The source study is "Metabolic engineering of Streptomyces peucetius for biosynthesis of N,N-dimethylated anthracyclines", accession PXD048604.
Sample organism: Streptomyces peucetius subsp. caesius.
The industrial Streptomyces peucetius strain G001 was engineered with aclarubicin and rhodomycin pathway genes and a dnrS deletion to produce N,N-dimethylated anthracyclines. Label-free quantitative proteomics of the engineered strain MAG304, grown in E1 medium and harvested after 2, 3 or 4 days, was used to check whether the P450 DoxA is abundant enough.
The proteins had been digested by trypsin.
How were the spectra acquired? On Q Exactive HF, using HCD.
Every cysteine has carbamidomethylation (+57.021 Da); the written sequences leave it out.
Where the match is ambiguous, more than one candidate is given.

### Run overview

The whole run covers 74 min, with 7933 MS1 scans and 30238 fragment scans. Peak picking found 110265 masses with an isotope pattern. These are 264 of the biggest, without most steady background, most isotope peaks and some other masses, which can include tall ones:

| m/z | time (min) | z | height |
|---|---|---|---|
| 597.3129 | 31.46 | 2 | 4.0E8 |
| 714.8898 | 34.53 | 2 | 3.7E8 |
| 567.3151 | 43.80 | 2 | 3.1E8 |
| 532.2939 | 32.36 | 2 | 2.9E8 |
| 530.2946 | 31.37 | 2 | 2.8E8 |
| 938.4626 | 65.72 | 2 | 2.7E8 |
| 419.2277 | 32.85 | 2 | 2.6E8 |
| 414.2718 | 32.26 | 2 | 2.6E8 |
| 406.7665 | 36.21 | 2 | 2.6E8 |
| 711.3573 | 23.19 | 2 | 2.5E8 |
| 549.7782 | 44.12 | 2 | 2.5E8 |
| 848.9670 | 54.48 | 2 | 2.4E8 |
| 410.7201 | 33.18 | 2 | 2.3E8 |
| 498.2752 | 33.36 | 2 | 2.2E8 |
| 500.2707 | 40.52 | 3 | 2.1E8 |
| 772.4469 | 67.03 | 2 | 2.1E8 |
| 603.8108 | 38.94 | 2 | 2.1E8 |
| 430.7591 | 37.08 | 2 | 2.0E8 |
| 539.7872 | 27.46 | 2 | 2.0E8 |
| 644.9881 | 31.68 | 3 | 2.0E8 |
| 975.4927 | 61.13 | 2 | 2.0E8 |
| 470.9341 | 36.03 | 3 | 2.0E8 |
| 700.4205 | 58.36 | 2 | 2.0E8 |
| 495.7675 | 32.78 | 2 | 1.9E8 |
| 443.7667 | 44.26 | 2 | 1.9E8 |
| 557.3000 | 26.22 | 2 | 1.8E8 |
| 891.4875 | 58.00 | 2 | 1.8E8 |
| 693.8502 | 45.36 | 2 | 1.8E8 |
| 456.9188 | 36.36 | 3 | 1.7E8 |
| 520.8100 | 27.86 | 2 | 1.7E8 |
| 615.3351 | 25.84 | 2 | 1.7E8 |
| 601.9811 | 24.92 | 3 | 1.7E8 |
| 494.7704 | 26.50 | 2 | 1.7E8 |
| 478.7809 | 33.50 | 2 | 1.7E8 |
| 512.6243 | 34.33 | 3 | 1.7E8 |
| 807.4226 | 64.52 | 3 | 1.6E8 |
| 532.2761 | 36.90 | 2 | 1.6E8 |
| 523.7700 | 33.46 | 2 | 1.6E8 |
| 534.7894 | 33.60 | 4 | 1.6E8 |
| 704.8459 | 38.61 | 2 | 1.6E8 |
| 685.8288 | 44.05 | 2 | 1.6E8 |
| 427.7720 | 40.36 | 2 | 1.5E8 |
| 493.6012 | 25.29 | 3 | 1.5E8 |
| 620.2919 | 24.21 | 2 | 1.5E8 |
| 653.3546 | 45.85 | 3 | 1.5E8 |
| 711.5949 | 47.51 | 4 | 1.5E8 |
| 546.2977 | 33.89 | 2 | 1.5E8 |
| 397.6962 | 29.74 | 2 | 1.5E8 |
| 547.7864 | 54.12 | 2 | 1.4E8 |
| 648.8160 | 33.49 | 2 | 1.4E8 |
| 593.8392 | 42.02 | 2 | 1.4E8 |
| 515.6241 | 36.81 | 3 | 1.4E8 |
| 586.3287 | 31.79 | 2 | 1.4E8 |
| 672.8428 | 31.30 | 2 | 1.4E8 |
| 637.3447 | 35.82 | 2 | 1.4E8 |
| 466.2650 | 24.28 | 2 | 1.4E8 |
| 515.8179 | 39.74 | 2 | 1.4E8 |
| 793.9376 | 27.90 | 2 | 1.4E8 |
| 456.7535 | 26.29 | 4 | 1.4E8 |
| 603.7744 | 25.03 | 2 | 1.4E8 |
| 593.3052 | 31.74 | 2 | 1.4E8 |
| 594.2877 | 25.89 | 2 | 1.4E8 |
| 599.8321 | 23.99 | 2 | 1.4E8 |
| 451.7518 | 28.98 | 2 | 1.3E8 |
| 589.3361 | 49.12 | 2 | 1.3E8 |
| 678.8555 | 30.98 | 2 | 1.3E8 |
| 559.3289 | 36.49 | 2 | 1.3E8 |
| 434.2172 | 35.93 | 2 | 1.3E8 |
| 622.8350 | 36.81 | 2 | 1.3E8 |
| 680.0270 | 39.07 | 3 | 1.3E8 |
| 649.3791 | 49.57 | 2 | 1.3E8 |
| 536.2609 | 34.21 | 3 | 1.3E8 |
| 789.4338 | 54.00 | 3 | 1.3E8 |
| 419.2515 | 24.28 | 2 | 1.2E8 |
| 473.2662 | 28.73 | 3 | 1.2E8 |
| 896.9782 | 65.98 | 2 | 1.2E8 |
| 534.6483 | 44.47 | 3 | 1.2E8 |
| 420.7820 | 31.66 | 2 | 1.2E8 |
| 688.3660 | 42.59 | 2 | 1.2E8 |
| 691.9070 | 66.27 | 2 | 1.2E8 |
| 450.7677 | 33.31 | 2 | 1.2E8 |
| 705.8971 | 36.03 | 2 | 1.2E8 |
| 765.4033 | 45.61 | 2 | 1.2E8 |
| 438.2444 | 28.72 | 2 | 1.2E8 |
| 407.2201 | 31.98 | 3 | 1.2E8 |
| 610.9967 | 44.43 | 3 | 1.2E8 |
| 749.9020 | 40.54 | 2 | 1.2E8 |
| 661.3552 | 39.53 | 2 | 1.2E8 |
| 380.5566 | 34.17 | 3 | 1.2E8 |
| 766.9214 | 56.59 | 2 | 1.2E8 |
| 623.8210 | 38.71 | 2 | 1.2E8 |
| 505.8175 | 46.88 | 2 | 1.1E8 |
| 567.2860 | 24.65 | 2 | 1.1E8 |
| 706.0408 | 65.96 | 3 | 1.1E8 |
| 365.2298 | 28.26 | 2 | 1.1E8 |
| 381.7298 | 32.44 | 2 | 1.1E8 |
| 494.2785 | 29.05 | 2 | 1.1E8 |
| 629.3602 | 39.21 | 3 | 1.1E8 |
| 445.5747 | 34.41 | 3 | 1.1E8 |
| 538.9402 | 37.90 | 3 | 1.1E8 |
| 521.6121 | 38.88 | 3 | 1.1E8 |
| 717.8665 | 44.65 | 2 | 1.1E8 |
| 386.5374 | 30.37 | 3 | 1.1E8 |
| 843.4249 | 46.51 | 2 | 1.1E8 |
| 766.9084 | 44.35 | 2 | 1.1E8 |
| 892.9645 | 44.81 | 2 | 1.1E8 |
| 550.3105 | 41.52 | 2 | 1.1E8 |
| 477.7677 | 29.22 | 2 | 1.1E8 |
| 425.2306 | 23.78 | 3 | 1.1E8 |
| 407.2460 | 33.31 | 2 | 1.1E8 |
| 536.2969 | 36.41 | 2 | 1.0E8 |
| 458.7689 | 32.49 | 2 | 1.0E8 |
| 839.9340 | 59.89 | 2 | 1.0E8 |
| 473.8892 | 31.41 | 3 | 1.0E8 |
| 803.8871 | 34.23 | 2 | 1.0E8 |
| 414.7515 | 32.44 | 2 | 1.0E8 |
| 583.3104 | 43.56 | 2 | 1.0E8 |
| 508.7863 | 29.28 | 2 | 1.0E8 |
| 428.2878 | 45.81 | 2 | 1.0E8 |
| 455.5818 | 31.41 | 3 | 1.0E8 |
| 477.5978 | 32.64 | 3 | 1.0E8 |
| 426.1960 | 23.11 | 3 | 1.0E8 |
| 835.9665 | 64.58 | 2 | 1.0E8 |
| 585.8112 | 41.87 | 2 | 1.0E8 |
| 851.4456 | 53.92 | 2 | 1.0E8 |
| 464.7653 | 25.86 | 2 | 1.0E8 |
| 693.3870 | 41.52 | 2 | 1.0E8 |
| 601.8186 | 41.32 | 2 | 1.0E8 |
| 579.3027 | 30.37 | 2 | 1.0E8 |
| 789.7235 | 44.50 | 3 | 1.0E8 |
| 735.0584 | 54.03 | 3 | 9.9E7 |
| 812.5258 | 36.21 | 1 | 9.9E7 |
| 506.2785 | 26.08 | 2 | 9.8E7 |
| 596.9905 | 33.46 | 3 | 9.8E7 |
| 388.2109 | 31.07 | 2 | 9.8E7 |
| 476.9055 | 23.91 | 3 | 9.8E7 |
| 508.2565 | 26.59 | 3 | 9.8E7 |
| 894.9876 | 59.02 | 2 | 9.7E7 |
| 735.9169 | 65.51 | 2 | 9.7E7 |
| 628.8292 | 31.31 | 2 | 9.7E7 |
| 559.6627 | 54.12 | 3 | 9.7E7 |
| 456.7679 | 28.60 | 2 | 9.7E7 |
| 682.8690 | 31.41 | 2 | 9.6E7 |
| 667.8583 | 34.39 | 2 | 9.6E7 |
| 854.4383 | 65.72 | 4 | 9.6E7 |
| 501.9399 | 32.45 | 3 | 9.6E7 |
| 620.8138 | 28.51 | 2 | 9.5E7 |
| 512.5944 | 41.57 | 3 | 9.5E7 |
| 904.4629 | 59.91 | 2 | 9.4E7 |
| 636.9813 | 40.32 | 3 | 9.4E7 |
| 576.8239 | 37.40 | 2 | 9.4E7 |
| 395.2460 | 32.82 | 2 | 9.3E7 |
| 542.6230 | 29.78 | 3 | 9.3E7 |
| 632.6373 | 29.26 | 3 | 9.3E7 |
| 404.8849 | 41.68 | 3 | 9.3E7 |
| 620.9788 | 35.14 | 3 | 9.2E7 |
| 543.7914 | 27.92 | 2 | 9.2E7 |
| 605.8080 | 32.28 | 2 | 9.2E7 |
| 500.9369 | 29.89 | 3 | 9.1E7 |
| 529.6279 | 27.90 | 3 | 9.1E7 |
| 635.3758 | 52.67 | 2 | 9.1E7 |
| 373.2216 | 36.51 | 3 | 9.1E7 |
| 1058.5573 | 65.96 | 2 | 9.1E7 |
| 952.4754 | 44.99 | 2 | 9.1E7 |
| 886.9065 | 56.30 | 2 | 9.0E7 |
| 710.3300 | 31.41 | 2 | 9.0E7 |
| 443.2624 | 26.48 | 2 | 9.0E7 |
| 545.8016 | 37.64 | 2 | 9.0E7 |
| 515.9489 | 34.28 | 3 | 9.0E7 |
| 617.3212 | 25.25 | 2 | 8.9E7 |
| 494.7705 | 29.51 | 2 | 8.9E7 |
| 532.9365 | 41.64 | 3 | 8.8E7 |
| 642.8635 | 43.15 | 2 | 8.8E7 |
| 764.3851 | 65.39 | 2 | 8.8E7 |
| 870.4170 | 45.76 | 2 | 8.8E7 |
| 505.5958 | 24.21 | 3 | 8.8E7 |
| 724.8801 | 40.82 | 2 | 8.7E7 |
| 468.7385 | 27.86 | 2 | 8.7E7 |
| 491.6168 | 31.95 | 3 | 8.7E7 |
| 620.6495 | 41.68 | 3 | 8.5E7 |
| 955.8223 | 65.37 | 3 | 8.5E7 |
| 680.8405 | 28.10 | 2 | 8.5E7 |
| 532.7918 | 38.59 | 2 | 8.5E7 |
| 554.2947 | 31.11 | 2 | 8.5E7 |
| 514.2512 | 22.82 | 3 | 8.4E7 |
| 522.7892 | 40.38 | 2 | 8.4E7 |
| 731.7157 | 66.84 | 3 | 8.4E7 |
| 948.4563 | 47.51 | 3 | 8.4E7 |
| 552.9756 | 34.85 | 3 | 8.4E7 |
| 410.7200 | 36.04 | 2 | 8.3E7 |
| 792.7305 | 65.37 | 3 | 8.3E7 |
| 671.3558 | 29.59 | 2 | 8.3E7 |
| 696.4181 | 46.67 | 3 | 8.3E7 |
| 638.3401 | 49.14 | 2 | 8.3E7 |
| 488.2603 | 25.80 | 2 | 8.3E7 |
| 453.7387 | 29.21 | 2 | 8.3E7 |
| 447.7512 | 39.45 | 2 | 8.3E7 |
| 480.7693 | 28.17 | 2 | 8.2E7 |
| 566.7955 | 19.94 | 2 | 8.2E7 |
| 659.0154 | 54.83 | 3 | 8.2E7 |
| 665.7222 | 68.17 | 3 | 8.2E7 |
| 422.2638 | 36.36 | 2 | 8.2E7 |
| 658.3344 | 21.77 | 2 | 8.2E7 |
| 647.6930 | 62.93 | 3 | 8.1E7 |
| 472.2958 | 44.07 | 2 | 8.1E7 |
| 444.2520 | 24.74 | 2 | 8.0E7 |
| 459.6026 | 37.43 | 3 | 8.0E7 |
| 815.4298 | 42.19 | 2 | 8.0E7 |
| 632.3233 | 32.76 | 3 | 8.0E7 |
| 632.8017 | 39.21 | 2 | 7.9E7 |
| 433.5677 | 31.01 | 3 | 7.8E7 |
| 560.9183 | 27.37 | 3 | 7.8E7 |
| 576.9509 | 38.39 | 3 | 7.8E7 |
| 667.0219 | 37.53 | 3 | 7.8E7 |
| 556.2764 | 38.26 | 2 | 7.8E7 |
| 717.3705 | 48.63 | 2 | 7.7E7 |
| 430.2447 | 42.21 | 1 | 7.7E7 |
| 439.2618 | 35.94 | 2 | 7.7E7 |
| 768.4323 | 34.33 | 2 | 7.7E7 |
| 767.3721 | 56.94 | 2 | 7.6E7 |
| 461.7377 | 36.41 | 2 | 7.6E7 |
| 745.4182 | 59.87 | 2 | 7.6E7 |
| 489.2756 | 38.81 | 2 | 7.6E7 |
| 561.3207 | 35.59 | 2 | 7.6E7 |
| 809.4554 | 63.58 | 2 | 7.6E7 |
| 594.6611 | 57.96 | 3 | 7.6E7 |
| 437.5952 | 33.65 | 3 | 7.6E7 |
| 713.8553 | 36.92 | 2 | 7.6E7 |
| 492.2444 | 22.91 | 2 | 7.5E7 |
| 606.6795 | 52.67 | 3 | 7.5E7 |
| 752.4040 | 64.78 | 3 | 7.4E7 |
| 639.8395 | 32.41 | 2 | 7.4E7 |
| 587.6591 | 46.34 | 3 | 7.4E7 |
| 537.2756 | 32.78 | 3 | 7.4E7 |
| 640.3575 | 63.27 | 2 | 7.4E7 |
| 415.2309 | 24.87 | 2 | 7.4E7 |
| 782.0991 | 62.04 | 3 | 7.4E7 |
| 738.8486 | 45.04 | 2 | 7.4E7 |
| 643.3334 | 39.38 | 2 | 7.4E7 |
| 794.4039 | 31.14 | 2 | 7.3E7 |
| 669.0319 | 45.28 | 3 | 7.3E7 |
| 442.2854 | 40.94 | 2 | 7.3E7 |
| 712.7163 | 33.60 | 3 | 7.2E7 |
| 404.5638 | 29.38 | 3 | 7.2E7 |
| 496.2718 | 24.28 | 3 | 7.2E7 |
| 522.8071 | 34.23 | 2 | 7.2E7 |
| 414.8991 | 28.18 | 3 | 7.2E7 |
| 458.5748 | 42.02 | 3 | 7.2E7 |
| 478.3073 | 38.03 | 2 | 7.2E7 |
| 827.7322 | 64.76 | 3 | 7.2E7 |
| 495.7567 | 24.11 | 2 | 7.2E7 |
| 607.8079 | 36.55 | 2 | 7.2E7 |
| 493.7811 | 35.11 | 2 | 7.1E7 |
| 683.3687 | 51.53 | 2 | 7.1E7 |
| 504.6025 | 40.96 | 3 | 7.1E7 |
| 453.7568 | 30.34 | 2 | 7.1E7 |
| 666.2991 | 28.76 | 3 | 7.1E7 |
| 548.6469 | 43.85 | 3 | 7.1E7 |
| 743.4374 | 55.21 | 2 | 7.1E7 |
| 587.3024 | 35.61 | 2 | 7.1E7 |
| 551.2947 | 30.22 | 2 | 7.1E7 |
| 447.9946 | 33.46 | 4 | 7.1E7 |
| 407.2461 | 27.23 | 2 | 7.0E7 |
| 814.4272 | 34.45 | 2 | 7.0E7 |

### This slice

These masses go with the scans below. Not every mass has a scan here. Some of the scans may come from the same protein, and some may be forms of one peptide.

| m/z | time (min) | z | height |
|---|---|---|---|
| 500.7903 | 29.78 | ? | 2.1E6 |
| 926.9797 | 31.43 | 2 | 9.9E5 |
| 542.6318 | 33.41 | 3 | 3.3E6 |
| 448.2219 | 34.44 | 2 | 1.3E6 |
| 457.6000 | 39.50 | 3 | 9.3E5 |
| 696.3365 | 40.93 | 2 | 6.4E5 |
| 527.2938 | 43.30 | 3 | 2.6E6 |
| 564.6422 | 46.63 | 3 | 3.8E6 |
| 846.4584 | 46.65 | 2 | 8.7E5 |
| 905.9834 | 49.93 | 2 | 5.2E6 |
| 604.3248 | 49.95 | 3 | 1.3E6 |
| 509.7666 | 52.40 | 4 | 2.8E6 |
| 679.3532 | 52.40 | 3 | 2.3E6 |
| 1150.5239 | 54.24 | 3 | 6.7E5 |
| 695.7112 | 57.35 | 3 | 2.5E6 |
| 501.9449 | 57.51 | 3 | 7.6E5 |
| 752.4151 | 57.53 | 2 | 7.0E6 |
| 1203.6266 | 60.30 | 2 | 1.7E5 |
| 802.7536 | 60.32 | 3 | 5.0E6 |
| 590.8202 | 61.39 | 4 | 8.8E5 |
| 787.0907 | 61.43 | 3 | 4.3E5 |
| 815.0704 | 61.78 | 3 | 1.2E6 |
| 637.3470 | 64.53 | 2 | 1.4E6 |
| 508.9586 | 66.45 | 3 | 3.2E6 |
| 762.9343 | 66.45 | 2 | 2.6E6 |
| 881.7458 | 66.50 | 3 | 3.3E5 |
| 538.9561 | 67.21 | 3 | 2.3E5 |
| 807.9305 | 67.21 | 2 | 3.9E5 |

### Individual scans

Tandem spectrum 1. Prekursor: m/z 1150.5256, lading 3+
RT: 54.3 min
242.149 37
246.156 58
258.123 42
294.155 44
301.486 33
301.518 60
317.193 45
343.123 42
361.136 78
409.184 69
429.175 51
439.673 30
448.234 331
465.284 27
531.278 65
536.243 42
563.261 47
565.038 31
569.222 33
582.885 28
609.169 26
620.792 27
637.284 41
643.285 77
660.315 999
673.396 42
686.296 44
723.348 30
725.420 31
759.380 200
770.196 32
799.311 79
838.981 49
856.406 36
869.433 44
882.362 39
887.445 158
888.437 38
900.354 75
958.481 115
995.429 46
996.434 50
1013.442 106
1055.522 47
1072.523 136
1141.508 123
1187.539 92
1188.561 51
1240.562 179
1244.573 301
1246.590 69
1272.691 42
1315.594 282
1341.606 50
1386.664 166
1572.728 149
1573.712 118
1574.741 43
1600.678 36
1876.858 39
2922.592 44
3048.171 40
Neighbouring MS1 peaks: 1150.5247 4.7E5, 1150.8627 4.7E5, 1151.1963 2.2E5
Assigned peaks: {"246.16": "y2", "317.19": "y3", "448.23": "y4", "563.26": "y5", "660.32": "y6", "759.38": "y7", "887.45": "y8", "958.48": "y9", "1072.52": "y10", "1187.54": "y11", "1244.57": "y12", "1315.59": "y13", "1386.66": "y14", "1572.73": "y15", "294.16": "b3", "409.18": "b4", "569.22": "b5", "799.31": "b7", "900.35": "b8", "1013.44": "b9", "1141.51": "b10", "1240.56": "b11", "620.79": "b11^2+", "1341.61": "b12", "1600.68": "b15", "1876.86": "b17", "643.29": "y6-17", "869.43": "y8-18", "995.43": "b9-18", "242.15": "internal LQ", "258.12": "internal WA", "361.14": "internal TGSD", "429.18": "internal DNAQ", "996.43": "b9-18 isotope"}
Candidates: {"GHVDCTETLQVTGSDYIWAAGDNAQVPDMAAR as its M+1 isotope": "99%"}

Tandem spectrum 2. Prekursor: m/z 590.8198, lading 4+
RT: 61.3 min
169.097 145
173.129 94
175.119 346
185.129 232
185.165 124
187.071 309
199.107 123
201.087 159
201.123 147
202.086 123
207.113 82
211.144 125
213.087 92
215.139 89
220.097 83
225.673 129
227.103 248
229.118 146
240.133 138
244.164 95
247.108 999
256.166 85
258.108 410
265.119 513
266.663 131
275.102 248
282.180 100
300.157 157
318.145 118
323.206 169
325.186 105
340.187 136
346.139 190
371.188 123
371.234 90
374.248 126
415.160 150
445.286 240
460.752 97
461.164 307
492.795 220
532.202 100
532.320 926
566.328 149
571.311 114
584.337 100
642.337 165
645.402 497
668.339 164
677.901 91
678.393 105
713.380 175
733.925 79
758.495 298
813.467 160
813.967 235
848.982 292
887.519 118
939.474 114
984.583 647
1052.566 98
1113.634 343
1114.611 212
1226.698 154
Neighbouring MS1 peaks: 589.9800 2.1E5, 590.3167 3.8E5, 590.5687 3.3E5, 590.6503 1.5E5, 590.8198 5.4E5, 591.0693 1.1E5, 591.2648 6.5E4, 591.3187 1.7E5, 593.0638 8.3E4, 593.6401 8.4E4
Assigned peaks: {"175.12": "y1", "374.25": "y3", "445.29": "y4", "532.32": "y5", "266.66": "y5^2+", "645.40": "y6", "323.21": "y6^2+", "758.50": "y7", "887.52": "y8", "984.58": "y9", "492.80": "y9^2+", "1113.63": "y10", "1226.70": "y11", "677.90": "y12^2+", "813.47": "y15^2+", "848.98": "y16^2+", "566.33": "y16^3+", "371.23": "y7-17^2+", "733.93": "y13-17^2+", "275.10": "b2-18", "346.14": "b3-18", "461.16": "b4-18", "532.20": "b5-18", "265.12": "a2", "173.13": "internal LS-28", "185.13": "internal AL", "187.07": "internal AD", "199.11": "internal EP-28", "201.09": "internal AE", "201.12": "internal LS", "227.10": "internal EP", "256.17": "internal ALA", "258.11": "internal ADA", "300.16": "internal DAL", "340.19": "internal LEP", "813.97": "y15^2+ isotope"}
Candidates: {"EYADALAAAEKLEPELLSAAKR as its M+1 isotope": "99%"}

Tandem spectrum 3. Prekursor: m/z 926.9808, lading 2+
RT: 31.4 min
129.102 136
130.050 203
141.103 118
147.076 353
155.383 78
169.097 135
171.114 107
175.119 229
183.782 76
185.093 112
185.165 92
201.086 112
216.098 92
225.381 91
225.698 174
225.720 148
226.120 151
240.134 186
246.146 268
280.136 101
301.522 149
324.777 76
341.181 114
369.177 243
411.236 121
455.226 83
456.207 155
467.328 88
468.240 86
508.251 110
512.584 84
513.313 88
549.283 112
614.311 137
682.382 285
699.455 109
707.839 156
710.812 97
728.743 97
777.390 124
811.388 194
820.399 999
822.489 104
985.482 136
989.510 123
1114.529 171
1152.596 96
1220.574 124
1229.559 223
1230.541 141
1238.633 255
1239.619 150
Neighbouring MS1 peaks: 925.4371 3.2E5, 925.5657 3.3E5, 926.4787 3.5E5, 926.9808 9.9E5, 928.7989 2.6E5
Assigned peaks: nothing assigned
Candidates: unassigned

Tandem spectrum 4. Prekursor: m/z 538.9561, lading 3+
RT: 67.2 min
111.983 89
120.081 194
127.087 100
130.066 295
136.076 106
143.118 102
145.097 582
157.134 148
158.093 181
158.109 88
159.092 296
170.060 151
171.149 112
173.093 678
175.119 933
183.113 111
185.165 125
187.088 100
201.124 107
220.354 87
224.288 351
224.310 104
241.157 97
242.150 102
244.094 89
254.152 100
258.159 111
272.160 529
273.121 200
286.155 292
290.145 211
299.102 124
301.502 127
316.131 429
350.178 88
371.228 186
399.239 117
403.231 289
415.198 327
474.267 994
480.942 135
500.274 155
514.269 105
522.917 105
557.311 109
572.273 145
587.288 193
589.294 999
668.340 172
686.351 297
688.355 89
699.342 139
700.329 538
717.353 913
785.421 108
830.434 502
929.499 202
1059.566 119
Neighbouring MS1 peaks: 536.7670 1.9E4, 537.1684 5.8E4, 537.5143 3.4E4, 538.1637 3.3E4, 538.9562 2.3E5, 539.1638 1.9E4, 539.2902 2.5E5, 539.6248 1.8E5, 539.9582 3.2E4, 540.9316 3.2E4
Assigned peaks: {"175.12": "y1", "290.15": "y2", "403.23": "y3", "474.27": "y4", "589.29": "y5", "717.35": "y6", "830.43": "y7", "929.50": "y8", "173.09": "b2", "272.16": "b3", "371.23": "b4", "557.31": "b5", "686.35": "b6", "785.42": "b7", "158.09": "y1-17", "273.12": "y2-17", "572.27": "y5-17", "699.34": "y6-18", "700.33": "y6-17", "350.18": "y6-18^2+", "254.15": "b3-18", "668.34": "b6-18", "145.10": "a2", "242.15": "internal LQ", "244.09": "internal QD", "258.16": "internal VW-28", "286.16": "internal VW", "316.13": "internal WE", "415.20": "internal VWE", "514.27": "internal VVWE", "159.09": "immonium W"}
Candidates: {"TAVVWEVLQDALDR": "99%"}

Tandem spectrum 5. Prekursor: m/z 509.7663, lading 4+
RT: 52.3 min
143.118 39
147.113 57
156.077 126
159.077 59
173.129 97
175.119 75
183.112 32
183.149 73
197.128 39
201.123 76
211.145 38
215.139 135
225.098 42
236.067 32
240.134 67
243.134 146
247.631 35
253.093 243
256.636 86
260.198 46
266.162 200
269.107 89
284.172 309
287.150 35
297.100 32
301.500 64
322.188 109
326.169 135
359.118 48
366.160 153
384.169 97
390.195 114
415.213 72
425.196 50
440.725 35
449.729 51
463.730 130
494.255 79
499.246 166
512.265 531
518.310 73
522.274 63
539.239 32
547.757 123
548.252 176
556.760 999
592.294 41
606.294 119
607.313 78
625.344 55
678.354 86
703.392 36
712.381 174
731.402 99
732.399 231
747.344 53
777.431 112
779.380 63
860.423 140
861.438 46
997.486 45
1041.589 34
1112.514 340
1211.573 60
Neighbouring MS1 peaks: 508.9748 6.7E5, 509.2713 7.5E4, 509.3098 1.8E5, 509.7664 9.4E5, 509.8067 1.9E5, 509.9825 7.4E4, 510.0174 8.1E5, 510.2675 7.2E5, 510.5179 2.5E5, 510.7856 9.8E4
Assigned peaks: {"147.11": "y1", "284.17": "y2", "415.21": "y3", "512.27": "y4", "256.64": "y4^2+", "625.34": "y5", "712.38": "y6", "253.09": "b2", "522.27": "b4", "779.38": "b6", "390.20": "b6^2+", "463.73": "b7^2+", "997.49": "b8", "499.25": "b8^2+", "1112.51": "b9", "556.76": "b9^2+", "1211.57": "b10", "606.29": "b10^2+", "266.16": "y2-18", "494.26": "y4-18", "547.76": "b9-18^2+", "548.25": "b9-17^2+", "225.10": "a2", "173.13": "internal LS-28", "183.11": "internal LS-18", "183.15": "internal LP-28", "201.12": "internal LS", "211.15": "internal LP", "269.11": "internal MH", "366.16": "internal PMH"}
Candidates: {"DHLRQEFADVLSLPMHK": "99%"}

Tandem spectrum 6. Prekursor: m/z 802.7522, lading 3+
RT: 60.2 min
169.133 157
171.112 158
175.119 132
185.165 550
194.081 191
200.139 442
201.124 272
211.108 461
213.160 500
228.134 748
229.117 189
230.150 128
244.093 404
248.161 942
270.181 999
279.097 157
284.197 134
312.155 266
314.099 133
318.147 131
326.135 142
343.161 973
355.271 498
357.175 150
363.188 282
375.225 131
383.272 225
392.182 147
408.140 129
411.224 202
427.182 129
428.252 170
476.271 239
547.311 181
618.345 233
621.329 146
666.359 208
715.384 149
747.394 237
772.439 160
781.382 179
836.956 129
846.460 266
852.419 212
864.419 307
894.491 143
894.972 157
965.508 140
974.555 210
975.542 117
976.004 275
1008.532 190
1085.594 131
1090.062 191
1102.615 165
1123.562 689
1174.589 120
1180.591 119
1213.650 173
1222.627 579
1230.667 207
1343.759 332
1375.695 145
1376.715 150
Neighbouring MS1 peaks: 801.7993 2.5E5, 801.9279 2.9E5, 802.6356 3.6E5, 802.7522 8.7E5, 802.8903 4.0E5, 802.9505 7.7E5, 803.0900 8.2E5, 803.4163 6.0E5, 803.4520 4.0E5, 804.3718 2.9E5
Assigned peaks: {"248.16": "y2", "363.19": "y3", "476.27": "y4", "547.31": "y5", "618.35": "y6", "747.39": "y7", "846.46": "y8", "974.56": "y9", "1102.62": "y10", "1230.67": "y11", "1343.76": "y12", "772.44": "y14^2+", "836.96": "y15^2+", "976.00": "y17^2+", "1090.06": "y19^2+", "228.13": "b2", "343.16": "b3", "230.15": "y2-18", "1085.59": "y10-17", "1213.65": "y11-17", "211.11": "b2-17", "326.14": "b3-17", "200.14": "a2", "201.12": "internal SI", "229.12": "internal DL", "244.09": "internal QD", "279.10": "internal YD", "357.18": "internal QDL", "392.18": "internal DLY", "408.14": "internal YDE", "428.25": "internal KVEA"}
Candidates: {"VQDLYDESILQQKVEAALDTK": "99%"}

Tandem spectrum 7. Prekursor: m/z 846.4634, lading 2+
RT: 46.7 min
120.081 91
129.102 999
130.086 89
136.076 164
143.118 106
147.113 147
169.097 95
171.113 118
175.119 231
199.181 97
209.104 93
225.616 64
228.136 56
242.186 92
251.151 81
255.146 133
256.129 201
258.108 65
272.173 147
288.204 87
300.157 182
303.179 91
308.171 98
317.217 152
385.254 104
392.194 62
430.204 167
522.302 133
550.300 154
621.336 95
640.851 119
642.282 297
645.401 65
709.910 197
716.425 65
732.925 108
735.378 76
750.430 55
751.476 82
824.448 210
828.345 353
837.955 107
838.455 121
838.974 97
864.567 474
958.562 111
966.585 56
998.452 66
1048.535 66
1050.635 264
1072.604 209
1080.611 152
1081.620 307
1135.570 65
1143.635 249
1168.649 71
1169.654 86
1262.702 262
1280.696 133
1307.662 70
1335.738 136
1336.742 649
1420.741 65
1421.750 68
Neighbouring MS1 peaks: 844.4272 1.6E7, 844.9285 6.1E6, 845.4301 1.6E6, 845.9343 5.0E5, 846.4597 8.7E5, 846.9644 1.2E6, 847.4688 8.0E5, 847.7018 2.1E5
Assigned peaks: {"175.12": "y1", "272.17": "y2", "385.25": "y3", "751.48": "y7", "864.57": "y8", "1050.64": "y10", "1262.70": "y12", "709.91": "y13^2+", "430.20": "b4", "642.28": "b6", "828.35": "b8", "998.45": "b10", "1307.66": "b13", "1420.74": "b14", "255.15": "y2-17", "837.96": "p-17^2+", "300.16": "internal ADL", "838.46": "p-17^2+ isotope", "1421.75": "b14 isotope"}
Candidates: {"TGDRPDADLGPIVLPR": "99%"}

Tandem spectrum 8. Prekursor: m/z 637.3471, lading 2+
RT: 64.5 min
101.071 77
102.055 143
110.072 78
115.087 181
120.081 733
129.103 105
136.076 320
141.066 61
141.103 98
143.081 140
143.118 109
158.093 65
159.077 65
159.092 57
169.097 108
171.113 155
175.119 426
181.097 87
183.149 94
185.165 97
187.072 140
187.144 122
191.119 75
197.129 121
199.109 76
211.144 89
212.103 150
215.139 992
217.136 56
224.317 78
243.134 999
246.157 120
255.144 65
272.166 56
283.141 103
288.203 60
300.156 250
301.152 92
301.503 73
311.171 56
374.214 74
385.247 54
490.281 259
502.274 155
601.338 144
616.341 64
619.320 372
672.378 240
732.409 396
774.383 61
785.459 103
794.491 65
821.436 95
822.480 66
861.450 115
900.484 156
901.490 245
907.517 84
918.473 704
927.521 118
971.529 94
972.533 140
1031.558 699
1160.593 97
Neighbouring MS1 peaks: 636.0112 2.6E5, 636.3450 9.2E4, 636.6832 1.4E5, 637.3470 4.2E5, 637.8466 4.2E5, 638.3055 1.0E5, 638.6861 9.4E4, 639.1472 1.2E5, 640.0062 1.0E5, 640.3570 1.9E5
Assigned peaks: {"175.12": "y1", "288.20": "y2", "490.28": "y4", "619.32": "y5", "732.41": "y6", "861.45": "y7", "918.47": "y8", "1031.56": "y9", "1160.59": "y10", "243.13": "b2", "158.09": "y1-17", "215.14": "a2", "143.12": "internal LG-28", "159.08": "internal GE-28", "171.11": "internal LG", "187.07": "internal GE", "300.16": "internal ELG", "102.06": "immonium E"}
Candidates: {"IELGEIEAMLR": "99%"}
From: Amino acid adenylation domain-containing protein (OGH68_34520, A0ABY6IGD4)

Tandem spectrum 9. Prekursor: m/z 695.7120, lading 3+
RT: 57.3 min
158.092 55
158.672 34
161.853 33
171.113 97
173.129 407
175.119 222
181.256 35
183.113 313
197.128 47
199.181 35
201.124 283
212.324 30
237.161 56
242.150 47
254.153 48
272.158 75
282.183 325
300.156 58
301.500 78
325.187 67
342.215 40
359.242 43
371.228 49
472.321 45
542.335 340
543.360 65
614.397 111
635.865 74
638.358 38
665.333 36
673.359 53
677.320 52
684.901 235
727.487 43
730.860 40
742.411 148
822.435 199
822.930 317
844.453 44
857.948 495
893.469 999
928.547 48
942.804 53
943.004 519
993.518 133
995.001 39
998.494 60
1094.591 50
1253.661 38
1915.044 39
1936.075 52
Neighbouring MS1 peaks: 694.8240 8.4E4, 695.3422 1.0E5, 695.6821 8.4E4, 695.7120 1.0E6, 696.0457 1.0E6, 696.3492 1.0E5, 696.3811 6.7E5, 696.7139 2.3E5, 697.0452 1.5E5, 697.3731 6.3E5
Assigned peaks: {"175.12": "y1", "359.24": "y3", "472.32": "y4", "543.36": "y5", "614.40": "y6", "727.49": "y7", "542.34": "y10^2+", "684.90": "y13^2+", "742.41": "y14^2+", "822.44": "y15^2+", "857.95": "y16^2+", "893.47": "y17^2+", "943.00": "y18^2+", "993.52": "y19^2+", "201.12": "b2", "371.23": "b4", "158.09": "y1-17", "342.22": "y3-17", "183.11": "b2-18", "282.18": "b3-18", "173.13": "a2", "171.11": "internal VA", "242.15": "internal VAA", "272.16": "internal TVA", "822.93": "y15^2+ isotope"}
Candidates: {"VTVAACDVADREALAALLAR": "99%"}

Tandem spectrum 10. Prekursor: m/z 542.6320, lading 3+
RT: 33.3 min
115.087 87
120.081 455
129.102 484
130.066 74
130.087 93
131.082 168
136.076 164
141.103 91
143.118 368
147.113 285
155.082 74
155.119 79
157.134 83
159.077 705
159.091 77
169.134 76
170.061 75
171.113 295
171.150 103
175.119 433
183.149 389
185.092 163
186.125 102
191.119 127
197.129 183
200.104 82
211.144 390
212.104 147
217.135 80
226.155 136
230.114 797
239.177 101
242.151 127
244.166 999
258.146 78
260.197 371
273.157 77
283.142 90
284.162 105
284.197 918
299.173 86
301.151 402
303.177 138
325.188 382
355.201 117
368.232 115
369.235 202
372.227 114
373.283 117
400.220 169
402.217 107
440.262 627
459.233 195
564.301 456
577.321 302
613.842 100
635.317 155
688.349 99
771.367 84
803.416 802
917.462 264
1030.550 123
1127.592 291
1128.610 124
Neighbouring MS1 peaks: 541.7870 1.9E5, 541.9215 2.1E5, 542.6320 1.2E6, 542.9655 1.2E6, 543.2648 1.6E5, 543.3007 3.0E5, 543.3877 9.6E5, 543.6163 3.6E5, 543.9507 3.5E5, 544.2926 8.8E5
Assigned peaks: {"175.12": "y1", "440.26": "y4", "577.32": "y5", "803.42": "y7", "402.22": "y7^2+", "917.46": "y8", "459.23": "y8^2+", "1030.55": "y9", "1127.59": "y10", "564.30": "y10^2+", "613.84": "y11^2+", "159.08": "b2", "230.11": "b3", "301.15": "b4", "400.22": "b5", "688.35": "y6-18", "212.10": "b3-18", "283.14": "b4-18", "131.08": "a2", "273.16": "a4", "372.23": "a5", "143.12": "internal AV-28", "169.13": "internal VP-28", "171.11": "internal AV", "183.15": "internal PL-28", "197.13": "internal VP", "200.10": "internal GAA", "211.14": "internal PL", "242.15": "internal AAV", "299.17": "internal GAAV", "325.19": "internal PLN"}
Candidates: {"TGAAVVPLNPEHPPAR": "99%"}
From: Amino acid adenylation domain-containing protein (OGH68_34520, A0ABY6IGD4)

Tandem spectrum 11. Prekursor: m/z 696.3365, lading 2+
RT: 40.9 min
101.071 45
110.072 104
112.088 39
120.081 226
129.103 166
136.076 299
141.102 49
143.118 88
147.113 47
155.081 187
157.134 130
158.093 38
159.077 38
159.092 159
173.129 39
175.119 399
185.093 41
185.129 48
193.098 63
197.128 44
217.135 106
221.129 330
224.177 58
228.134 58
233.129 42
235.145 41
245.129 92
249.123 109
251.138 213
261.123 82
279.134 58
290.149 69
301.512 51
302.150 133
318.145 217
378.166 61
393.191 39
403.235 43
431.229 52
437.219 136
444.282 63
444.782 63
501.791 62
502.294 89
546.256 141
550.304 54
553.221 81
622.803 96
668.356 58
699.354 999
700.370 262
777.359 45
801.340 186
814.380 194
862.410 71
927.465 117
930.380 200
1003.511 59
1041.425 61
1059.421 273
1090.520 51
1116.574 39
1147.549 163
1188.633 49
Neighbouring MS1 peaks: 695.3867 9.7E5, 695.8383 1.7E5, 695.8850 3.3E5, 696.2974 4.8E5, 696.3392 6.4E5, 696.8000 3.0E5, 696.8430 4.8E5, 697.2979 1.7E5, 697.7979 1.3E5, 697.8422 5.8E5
Assigned peaks: {"175.12": "y1", "699.35": "y7", "814.38": "y8", "927.47": "y9", "1090.52": "y10", "1147.55": "y11", "622.80": "y12^2+", "245.13": "b2", "302.15": "b3", "158.09": "y1-17", "217.14": "a2", "318.15": "internal PGY", "431.23": "internal PGYL", "546.26": "internal PGYLD", "112.09": "immonium R-17", "120.08": "immonium F", "136.08": "immonium Y"}
Candidates: {"FPGYLDPANNAGR": "90%"}
From: Amino acid adenylation domain-containing protein (OGH68_34520, A0ABY6IGD4)

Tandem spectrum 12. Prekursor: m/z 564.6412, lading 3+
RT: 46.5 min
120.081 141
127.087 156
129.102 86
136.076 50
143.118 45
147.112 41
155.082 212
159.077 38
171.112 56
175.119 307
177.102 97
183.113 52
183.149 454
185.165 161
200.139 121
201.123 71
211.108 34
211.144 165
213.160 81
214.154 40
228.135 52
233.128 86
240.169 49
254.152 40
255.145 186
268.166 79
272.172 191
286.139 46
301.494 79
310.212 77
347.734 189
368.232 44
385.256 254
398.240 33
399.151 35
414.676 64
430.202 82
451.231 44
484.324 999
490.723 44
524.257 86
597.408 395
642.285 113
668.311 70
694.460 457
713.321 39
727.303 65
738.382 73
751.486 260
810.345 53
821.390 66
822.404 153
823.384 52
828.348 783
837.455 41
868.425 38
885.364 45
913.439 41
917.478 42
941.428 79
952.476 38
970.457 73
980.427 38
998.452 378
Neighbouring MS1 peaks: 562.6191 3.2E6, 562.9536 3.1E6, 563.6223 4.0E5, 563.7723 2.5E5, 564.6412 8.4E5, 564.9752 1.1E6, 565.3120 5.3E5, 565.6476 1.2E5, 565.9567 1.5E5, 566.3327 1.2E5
Same neutral mass as scan 7, at another charge and at about the same time. Shared peaks include that scan's b4, b6, b8, b10, y1, y2, y3 and y7.
Assigned peaks: {"175.12": "y1", "272.17": "y2", "385.26": "y3", "484.32": "y4", "597.41": "y5", "694.46": "y6", "347.73": "y6^2+", "751.49": "y7", "159.08": "b2", "430.20": "b4", "642.29": "b6", "713.32": "b7", "828.35": "b8", "414.68": "b8^2+", "941.43": "b9", "998.45": "b10", "255.15": "y2-17", "368.23": "y3-17", "810.35": "b8-18", "490.72": "b10-18^2+", "913.44": "a9", "970.46": "a10", "127.09": "internal GP-28", "143.12": "internal LG-28", "155.08": "internal GP", "171.11": "internal LG", "183.15": "internal PI-28", "185.17": "internal IV-28", "211.14": "internal PI", "213.16": "internal IV", "268.17": "internal LGP", "286.14": "internal DLG", "310.21": "internal PIV", "399.15": "internal PDAD"}
Candidates: {"TGDRPDADLGPIVLPR": "99%"}

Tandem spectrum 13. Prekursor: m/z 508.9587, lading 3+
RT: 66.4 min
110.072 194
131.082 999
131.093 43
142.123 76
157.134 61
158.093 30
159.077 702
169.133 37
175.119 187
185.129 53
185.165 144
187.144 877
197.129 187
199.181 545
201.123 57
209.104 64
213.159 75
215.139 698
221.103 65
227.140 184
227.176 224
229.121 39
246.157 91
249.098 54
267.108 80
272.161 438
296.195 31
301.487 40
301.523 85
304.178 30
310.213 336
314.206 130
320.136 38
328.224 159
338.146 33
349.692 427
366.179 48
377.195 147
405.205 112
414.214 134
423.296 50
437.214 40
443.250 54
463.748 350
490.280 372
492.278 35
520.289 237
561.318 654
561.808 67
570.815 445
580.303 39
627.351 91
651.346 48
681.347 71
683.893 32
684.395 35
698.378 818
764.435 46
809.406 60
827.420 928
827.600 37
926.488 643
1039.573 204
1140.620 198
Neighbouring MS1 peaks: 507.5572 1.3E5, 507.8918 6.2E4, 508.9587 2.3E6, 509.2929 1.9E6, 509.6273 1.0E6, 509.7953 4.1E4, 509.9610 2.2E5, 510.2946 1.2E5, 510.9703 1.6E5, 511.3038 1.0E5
Assigned peaks: {"175.12": "y1", "246.16": "y2", "377.20": "y3", "490.28": "y4", "561.32": "y5", "698.38": "y6", "349.69": "y6^2+", "827.42": "y7", "414.21": "y7^2+", "926.49": "y8", "463.75": "y8^2+", "1039.57": "y9", "520.29": "y9^2+", "1140.62": "y10", "570.82": "y10^2+", "627.35": "y11^2+", "683.89": "y12^2+", "159.08": "b2", "272.16": "b3", "158.09": "y1-17", "681.35": "y6-17", "809.41": "y7-18", "405.21": "y7-18^2+", "561.81": "y10-18^2+", "131.08": "a2", "157.13": "internal AL-28", "185.13": "internal AL", "185.17": "internal LV-28", "187.14": "internal IT-28", "197.13": "internal IT-18", "199.18": "internal LI-28", "209.10": "internal HA", "213.16": "internal LV", "215.14": "internal IT", "227.18": "internal LI", "249.10": "internal EH-18", "267.11": "internal EH", "296.20": "internal TLV-18", "310.21": "internal LIT-18", "314.21": "internal TLV", "320.14": "internal EHA-18", "328.22": "internal LIT", "338.15": "internal EHA", "366.18": "internal VEH", "437.21": "internal VEHA", "443.25": "internal TLVE", "110.07": "immonium H", "684.40": "y12^2+ isotope"}
Candidates: {"SALITLVEHALMAR": "99%"}
From: ATP/GTP-binding protein (OGH68_26210, A0ABY6ICA2)

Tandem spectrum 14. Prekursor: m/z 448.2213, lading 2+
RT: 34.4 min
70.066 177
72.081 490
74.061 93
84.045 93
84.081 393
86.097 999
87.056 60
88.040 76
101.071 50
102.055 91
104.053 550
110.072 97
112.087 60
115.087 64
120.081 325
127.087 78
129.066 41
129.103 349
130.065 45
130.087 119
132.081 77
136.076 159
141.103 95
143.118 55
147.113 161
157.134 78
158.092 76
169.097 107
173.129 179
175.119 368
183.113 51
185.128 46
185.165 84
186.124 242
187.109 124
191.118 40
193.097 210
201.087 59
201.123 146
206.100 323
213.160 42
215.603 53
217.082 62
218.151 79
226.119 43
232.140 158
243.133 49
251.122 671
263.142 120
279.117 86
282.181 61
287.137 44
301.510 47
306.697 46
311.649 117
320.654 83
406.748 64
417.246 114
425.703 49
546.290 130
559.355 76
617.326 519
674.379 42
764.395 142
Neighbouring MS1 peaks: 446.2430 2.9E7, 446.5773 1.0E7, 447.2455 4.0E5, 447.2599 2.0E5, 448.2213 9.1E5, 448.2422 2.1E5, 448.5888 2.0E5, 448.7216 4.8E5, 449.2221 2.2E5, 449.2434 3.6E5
Assigned peaks: {"175.12": "y1", "417.25": "y3", "546.29": "y4", "617.33": "y5", "764.40": "y6", "279.12": "b2", "158.09": "y1-17", "287.14": "y2-17", "251.12": "a2", "201.09": "internal AE", "243.13": "internal EI", "84.05": "immonium E-18", "86.10": "immonium L/I", "102.06": "immonium E", "104.05": "immonium M", "112.09": "immonium R-17", "120.08": "immonium F"}
Candidates: {"MFAEIER": "99%"}

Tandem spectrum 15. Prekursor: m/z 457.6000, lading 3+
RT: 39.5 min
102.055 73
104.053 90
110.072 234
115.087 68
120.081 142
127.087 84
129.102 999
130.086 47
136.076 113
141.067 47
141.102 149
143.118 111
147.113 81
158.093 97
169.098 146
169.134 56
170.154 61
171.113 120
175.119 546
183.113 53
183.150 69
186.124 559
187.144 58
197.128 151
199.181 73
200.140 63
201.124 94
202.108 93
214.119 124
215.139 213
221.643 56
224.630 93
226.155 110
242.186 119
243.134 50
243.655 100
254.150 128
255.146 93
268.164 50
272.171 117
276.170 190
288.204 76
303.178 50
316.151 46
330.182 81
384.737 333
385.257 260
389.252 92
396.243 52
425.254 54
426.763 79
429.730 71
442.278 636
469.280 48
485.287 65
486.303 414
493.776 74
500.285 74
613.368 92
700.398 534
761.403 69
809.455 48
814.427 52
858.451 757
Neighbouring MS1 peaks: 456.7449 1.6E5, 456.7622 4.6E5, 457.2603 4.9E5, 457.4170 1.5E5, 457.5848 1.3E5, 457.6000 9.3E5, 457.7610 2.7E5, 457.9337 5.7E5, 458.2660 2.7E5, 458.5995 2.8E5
Assigned peaks: {"175.12": "y1", "288.20": "y2", "389.25": "y3", "486.30": "y4", "243.66": "y4^2+", "761.40": "y7", "858.45": "y8", "429.73": "y8^2+", "493.78": "y9^2+", "171.11": "b2", "158.09": "y1-17", "186.12": "y3-18^2+", "469.28": "y4-17", "254.15": "b3-18", "143.12": "a2", "104.05": "immonium M"}
Candidates: {"LGTLKPGSMPTLR": "99%"}
From: Amino acid adenylation domain-containing protein (OGH68_34520, A0ABY6IGD4)

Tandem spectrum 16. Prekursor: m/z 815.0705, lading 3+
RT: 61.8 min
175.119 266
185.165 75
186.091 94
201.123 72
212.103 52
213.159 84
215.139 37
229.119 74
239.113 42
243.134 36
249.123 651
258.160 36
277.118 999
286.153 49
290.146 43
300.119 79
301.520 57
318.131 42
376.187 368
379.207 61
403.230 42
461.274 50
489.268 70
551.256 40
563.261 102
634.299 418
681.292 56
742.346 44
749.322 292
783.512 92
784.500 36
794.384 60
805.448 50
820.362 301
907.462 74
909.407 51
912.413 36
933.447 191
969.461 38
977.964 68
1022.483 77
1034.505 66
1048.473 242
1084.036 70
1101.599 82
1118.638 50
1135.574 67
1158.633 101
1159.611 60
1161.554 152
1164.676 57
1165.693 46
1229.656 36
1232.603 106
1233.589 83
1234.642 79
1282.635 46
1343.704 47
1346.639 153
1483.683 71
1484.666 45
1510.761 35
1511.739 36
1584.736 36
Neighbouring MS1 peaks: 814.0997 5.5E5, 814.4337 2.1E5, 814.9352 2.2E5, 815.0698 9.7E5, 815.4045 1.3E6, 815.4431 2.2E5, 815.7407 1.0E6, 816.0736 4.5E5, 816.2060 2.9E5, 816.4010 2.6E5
Assigned peaks: {"175.12": "y1", "290.15": "y2", "403.23": "y3", "563.26": "y4", "634.30": "y5", "749.32": "y6", "820.36": "y7", "933.45": "y8", "1048.47": "y9", "1161.55": "y10", "1232.60": "y11", "1346.64": "y12", "1483.68": "y13", "742.35": "y13^2+", "1584.74": "y14", "977.96": "y17^2+", "1034.51": "y18^2+", "1084.04": "y19^2+", "277.12": "b2", "376.19": "b3", "489.27": "b4", "1282.64": "b11", "1510.76": "b13", "912.41": "y16-18^2+", "969.46": "y17-17^2+", "249.12": "a2", "461.27": "a4", "185.17": "internal VL-28", "201.12": "internal EV-28", "213.16": "internal VL", "215.14": "internal LE-28", "229.12": "internal EV", "239.11": "internal TH", "243.13": "internal LE"}
Candidates: {"FEVLLEQTHNALDLADACLDR": "99%"}

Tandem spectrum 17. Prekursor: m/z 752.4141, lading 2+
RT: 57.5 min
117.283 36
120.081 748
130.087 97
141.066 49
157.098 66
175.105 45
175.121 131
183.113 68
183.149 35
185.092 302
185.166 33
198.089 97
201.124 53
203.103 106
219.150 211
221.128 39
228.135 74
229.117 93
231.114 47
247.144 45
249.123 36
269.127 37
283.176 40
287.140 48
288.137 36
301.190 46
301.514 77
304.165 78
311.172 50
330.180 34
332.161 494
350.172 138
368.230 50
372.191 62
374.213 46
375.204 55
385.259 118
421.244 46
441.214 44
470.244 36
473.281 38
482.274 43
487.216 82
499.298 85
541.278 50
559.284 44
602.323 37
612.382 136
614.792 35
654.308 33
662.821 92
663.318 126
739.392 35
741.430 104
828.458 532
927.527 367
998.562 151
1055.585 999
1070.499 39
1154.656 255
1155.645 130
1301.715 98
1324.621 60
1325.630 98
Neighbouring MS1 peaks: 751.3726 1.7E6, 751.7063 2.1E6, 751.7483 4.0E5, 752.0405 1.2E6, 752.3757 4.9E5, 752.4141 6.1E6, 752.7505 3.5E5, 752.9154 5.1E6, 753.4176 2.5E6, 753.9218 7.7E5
Assigned peaks: {"175.12": "y1", "385.26": "y3", "499.30": "y4", "612.38": "y5", "741.43": "y6", "828.46": "y7", "927.53": "y8", "998.56": "y9", "1055.59": "y10", "1154.66": "y11", "1301.72": "y12", "203.10": "b2", "350.17": "b3", "368.23": "y3-17", "482.27": "y4-17", "185.09": "b2-18", "332.16": "b3-18", "559.28": "b6-18", "175.11": "a2", "157.10": "internal VG", "219.15": "internal FV-28", "221.13": "internal TF-28", "228.14": "internal IN", "231.11": "internal TF-18", "247.14": "internal FV", "249.12": "internal TF", "304.17": "internal FVG", "375.20": "internal FVGA", "120.08": "immonium F"}
Candidates: {"TTFVGAVSEINPLR": "99%"}
From: ATP/GTP-binding protein (OGH68_26210, A0ABY6ICA2)

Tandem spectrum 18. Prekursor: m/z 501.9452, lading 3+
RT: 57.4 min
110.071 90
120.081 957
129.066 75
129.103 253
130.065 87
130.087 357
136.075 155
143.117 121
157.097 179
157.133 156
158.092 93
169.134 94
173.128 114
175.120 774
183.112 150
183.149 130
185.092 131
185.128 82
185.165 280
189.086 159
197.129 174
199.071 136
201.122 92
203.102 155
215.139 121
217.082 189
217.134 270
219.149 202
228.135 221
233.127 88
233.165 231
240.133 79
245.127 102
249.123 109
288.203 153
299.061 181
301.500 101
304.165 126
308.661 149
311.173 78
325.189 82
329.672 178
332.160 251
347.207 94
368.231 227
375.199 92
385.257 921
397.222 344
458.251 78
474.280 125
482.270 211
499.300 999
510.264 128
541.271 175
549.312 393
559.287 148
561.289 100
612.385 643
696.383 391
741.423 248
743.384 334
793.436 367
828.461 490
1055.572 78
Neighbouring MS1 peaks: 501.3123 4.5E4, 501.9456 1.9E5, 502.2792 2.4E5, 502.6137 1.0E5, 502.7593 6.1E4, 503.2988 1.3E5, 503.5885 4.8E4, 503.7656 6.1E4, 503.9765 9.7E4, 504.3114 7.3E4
Same neutral mass as scan 17, in a different charge state and at about the same time. Recurring here: that scan's b2, y1, y3, y4, y5, y6, y7 and y10.
Assigned peaks: {"175.12": "y1", "288.20": "y2", "385.26": "y3", "499.30": "y4", "612.39": "y5", "741.42": "y6", "828.46": "y7", "1055.57": "y10", "203.10": "b2", "158.09": "y1-17", "368.23": "y3-17", "482.27": "y4-17", "185.09": "b2-18", "332.16": "b3-18", "559.29": "b6-18", "129.07": "internal GA", "129.10": "internal VG-28", "157.10": "internal VG", "189.09": "internal SE-28", "199.07": "internal SE-18", "217.08": "internal SE", "228.14": "internal IN", "249.12": "internal TF", "304.17": "internal FVG", "325.19": "internal INP", "120.08": "immonium F"}
Candidates: {"TTFVGAVSEINPLR": "99%"}
From: ATP/GTP-binding protein (OGH68_26210, A0ABY6ICA2)

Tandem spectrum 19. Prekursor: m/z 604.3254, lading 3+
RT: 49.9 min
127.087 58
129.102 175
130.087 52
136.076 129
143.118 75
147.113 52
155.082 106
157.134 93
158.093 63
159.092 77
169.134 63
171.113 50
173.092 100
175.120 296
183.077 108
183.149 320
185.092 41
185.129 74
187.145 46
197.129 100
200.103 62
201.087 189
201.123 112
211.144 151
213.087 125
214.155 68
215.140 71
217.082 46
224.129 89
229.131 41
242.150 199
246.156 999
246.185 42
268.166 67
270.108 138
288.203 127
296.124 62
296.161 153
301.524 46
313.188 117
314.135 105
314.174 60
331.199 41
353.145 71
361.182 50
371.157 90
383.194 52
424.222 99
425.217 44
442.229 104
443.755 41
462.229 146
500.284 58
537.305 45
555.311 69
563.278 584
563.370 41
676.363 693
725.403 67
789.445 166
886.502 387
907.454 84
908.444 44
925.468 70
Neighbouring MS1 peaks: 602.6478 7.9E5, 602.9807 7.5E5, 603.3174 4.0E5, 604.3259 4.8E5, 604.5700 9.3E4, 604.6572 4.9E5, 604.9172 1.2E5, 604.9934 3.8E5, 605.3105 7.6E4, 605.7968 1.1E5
Assigned peaks: {"175.12": "y1", "246.16": "y2", "361.18": "y3", "462.23": "y4", "563.28": "y5", "676.36": "y6", "789.45": "y7", "886.50": "y8", "443.76": "y8^2+", "201.09": "b2", "314.17": "b3", "442.23": "b4", "555.31": "b5", "925.47": "b9", "158.09": "y1-17", "229.13": "y2-17", "183.08": "b2-18", "296.16": "b3-18", "424.22": "b4-18", "537.31": "b5-18", "907.45": "b9-18", "908.44": "b9-17", "173.09": "a2", "127.09": "internal GP-28", "143.12": "internal IG-28", "155.08": "internal GP", "157.13": "internal AL-28", "171.11": "internal IG", "183.15": "internal PI-28", "185.09": "internal PD-28", "185.13": "internal AL", "187.15": "internal IT-28", "197.13": "internal IT-18", "211.14": "internal PI", "213.09": "internal PD", "214.16": "internal LQ-28", "215.14": "internal IT", "217.08": "internal DT", "242.15": "internal LQ", "268.17": "internal IGP", "270.11": "internal GPD", "296.12": "internal PDT-18", "313.19": "internal ALQ", "314.14": "internal PDT", "371.16": "internal GPDT", "383.19": "internal IGPD"}
Candidates: {"EALQIGPDTPIITTDAR": "99%"}
From: ATP/GTP-binding protein (OGH68_26210, A0ABY6ICA2)

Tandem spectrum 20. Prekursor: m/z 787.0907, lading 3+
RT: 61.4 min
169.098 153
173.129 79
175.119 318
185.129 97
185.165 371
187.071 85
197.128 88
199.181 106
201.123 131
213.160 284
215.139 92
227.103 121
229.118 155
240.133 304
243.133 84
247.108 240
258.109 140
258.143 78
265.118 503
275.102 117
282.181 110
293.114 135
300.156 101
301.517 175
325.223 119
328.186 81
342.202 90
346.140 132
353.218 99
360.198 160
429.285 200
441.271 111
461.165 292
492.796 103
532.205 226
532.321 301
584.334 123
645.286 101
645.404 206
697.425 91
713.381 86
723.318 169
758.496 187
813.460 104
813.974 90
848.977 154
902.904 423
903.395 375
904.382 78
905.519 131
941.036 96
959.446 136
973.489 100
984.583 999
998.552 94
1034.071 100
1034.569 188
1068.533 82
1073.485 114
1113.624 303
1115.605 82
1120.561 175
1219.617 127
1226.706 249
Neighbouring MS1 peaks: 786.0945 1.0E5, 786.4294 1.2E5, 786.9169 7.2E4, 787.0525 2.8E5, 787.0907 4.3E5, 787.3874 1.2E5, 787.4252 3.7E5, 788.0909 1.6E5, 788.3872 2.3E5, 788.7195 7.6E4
Assigned peaks: {"175.12": "y1", "532.32": "y5", "645.40": "y6", "758.50": "y7", "984.58": "y9", "492.80": "y9^2+", "1113.62": "y10", "1226.71": "y11", "813.46": "y15^2+", "848.98": "y16^2+", "905.52": "y17^2+", "941.04": "y18^2+", "998.55": "y19^2+", "1034.07": "y20^2+", "1115.61": "y21^2+", "293.11": "b2", "275.10": "b2-18", "346.14": "b3-18", "461.17": "b4-18", "532.21": "b5-18", "645.29": "b6-18", "265.12": "a2", "173.13": "internal LS-28", "185.13": "internal AL", "187.07": "internal AD", "201.12": "internal LS", "215.14": "internal LE-28", "227.10": "internal EP", "240.13": "internal EK-18", "243.13": "internal LE", "258.11": "internal ADA", "258.14": "internal EK", "300.16": "internal DAL", "1034.57": "y20^2+ isotope"}
Candidates: {"EYADALAAAEKLEPELLSAAKR": "99%"}

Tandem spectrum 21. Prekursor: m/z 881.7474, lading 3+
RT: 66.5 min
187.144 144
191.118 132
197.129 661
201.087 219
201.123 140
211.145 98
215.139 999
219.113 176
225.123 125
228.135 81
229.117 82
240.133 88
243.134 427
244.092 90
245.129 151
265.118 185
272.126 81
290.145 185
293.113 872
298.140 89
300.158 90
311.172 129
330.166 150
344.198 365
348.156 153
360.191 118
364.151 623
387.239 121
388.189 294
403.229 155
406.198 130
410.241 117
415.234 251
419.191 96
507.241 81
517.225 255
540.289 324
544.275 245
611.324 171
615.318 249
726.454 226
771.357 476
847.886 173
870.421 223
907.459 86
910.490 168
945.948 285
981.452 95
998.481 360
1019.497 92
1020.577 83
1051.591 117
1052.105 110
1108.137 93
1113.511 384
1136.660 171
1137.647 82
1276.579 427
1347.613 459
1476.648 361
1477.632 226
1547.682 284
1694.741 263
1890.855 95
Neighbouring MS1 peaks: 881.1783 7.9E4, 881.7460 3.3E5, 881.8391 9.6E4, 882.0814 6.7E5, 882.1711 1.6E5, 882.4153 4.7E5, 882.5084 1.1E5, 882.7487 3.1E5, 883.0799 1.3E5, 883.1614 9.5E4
Assigned peaks: {"290.15": "y2", "403.23": "y3", "540.29": "y4", "611.32": "y5", "771.36": "y6", "870.42": "y7", "998.48": "y8", "1113.51": "y9", "1276.58": "y10", "1347.61": "y11", "1476.65": "y12", "1547.68": "y13", "1694.74": "y14", "847.89": "y14^2+", "1890.86": "y16", "945.95": "y16^2+", "243.13": "b2", "406.20": "b3", "981.45": "y8-17", "225.12": "b2-18", "388.19": "b3-18", "517.23": "b4-18", "215.14": "a2", "191.12": "internal AF-28", "197.13": "internal PV", "201.09": "internal EA", "201.12": "internal LD-28", "219.11": "internal AF", "228.14": "internal QV", "229.12": "internal LD", "244.09": "internal DQ", "245.13": "internal FP", "265.12": "internal YE-28", "272.13": "internal AEA", "293.11": "internal YE", "344.20": "internal FPV", "348.16": "internal EAF", "364.15": "internal YEA", "415.23": "internal AFPV", "419.19": "internal FAEA", "544.28": "internal PVFAE", "615.32": "internal PVFAEA"}
Candidates: {"ELYEAFPVFAEAYDQVCAHLDR": "99%"}

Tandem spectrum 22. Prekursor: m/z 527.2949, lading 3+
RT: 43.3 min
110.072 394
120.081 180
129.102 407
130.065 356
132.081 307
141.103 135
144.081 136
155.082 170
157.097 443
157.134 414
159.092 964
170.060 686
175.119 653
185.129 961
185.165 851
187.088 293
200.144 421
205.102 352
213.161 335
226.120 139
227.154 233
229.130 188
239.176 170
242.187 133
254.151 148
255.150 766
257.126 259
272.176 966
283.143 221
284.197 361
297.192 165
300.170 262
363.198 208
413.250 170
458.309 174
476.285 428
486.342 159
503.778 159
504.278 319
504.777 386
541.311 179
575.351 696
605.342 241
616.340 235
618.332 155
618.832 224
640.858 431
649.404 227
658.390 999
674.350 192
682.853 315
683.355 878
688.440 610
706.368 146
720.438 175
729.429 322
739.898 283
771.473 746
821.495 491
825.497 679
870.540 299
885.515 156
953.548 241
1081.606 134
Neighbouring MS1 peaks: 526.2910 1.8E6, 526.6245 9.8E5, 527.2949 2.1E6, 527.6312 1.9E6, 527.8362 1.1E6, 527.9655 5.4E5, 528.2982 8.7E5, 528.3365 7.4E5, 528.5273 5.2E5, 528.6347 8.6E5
Assigned peaks: {"175.12": "y1", "363.20": "y3", "476.29": "y4", "575.35": "y5", "688.44": "y6", "825.50": "y7", "413.25": "y7^2+", "953.55": "y8", "1081.61": "y10", "541.31": "y10^2+", "605.34": "y12^2+", "640.86": "y13^2+", "300.17": "b2", "504.28": "y9-17^2+", "272.18": "a2", "257.13": "internal GAQ", "110.07": "immonium H", "159.09": "immonium W", "504.78": "y9-17^2+ isotope"}
Candidates: {"WLAGAGAQHLVLTSR": "99%"}

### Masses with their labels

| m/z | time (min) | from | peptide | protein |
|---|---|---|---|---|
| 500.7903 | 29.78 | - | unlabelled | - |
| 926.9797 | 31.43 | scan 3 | unlabelled | - |
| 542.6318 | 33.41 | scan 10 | TGAAVVPLNPEHPPAR | Amino acid adenylation domain-containing protein (A0ABY6IGD4) |
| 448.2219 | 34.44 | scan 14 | MFAEIER | - |
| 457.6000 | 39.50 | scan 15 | LGTLKPGSMPTLR | Amino acid adenylation domain-containing protein (A0ABY6IGD4) |
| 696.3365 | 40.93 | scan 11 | FPGYLDPANNAGR | Amino acid adenylation domain-containing protein (A0ABY6IGD4) |
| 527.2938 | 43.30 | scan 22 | WLAGAGAQHLVLTSR | - |
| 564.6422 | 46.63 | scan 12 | TGDRPDADLGPIVLPR | - |
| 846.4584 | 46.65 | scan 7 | TGDRPDADLGPIVLPR | - |
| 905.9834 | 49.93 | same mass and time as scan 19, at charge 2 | EALQIGPDTPIITTDAR | ATP/GTP-binding protein (A0ABY6ICA2) |
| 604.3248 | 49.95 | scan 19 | EALQIGPDTPIITTDAR | ATP/GTP-binding protein (A0ABY6ICA2) |
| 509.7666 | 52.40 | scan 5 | DHLRQEFADVLSLPMHK | - |
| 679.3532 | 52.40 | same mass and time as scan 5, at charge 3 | DHLRQEFADVLSLPMHK | - |
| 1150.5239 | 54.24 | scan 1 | GHVDCTETLQVTGSDYIWAAGDNAQVPDMAAR as its M+1 isotope | - |
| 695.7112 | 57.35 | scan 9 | VTVAACDVADREALAALLAR | - |
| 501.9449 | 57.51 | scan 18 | TTFVGAVSEINPLR | ATP/GTP-binding protein (A0ABY6ICA2) |
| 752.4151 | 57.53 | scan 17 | TTFVGAVSEINPLR | ATP/GTP-binding protein (A0ABY6ICA2) |
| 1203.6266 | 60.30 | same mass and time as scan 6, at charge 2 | VQDLYDESILQQKVEAALDTK | - |
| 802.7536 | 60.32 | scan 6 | VQDLYDESILQQKVEAALDTK | - |
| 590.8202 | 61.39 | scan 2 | EYADALAAAEKLEPELLSAAKR as its M+1 isotope | - |
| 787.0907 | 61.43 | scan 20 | EYADALAAAEKLEPELLSAAKR | - |
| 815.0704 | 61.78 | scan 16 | FEVLLEQTHNALDLADACLDR | - |
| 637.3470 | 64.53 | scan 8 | IELGEIEAMLR | Amino acid adenylation domain-containing protein (A0ABY6IGD4) |
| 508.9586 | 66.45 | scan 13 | SALITLVEHALMAR | ATP/GTP-binding protein (A0ABY6ICA2) |
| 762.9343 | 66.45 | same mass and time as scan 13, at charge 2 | SALITLVEHALMAR | ATP/GTP-binding protein (A0ABY6ICA2) |
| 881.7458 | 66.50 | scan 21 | ELYEAFPVFAEAYDQVCAHLDR | - |
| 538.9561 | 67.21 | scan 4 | TAVVWEVLQDALDR | - |
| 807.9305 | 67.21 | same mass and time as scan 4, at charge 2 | TAVVWEVLQDALDR | - |

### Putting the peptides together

- Scans 8, 10, 11 and 15: 4 peptides of Amino acid adenylation domain-containing protein (OGH68_34520, A0ABY6IGD4). These scans cover residues 79-94, 254-266, 359-371 and 427-437 of its 517 residues.
- Scans 13, 17, 18 and 19: 3 peptides of ATP/GTP-binding protein (OGH68_26210, A0ABY6ICA2). These scans cover residues 30-43, 155-171 and 178-191 of its 193 residues.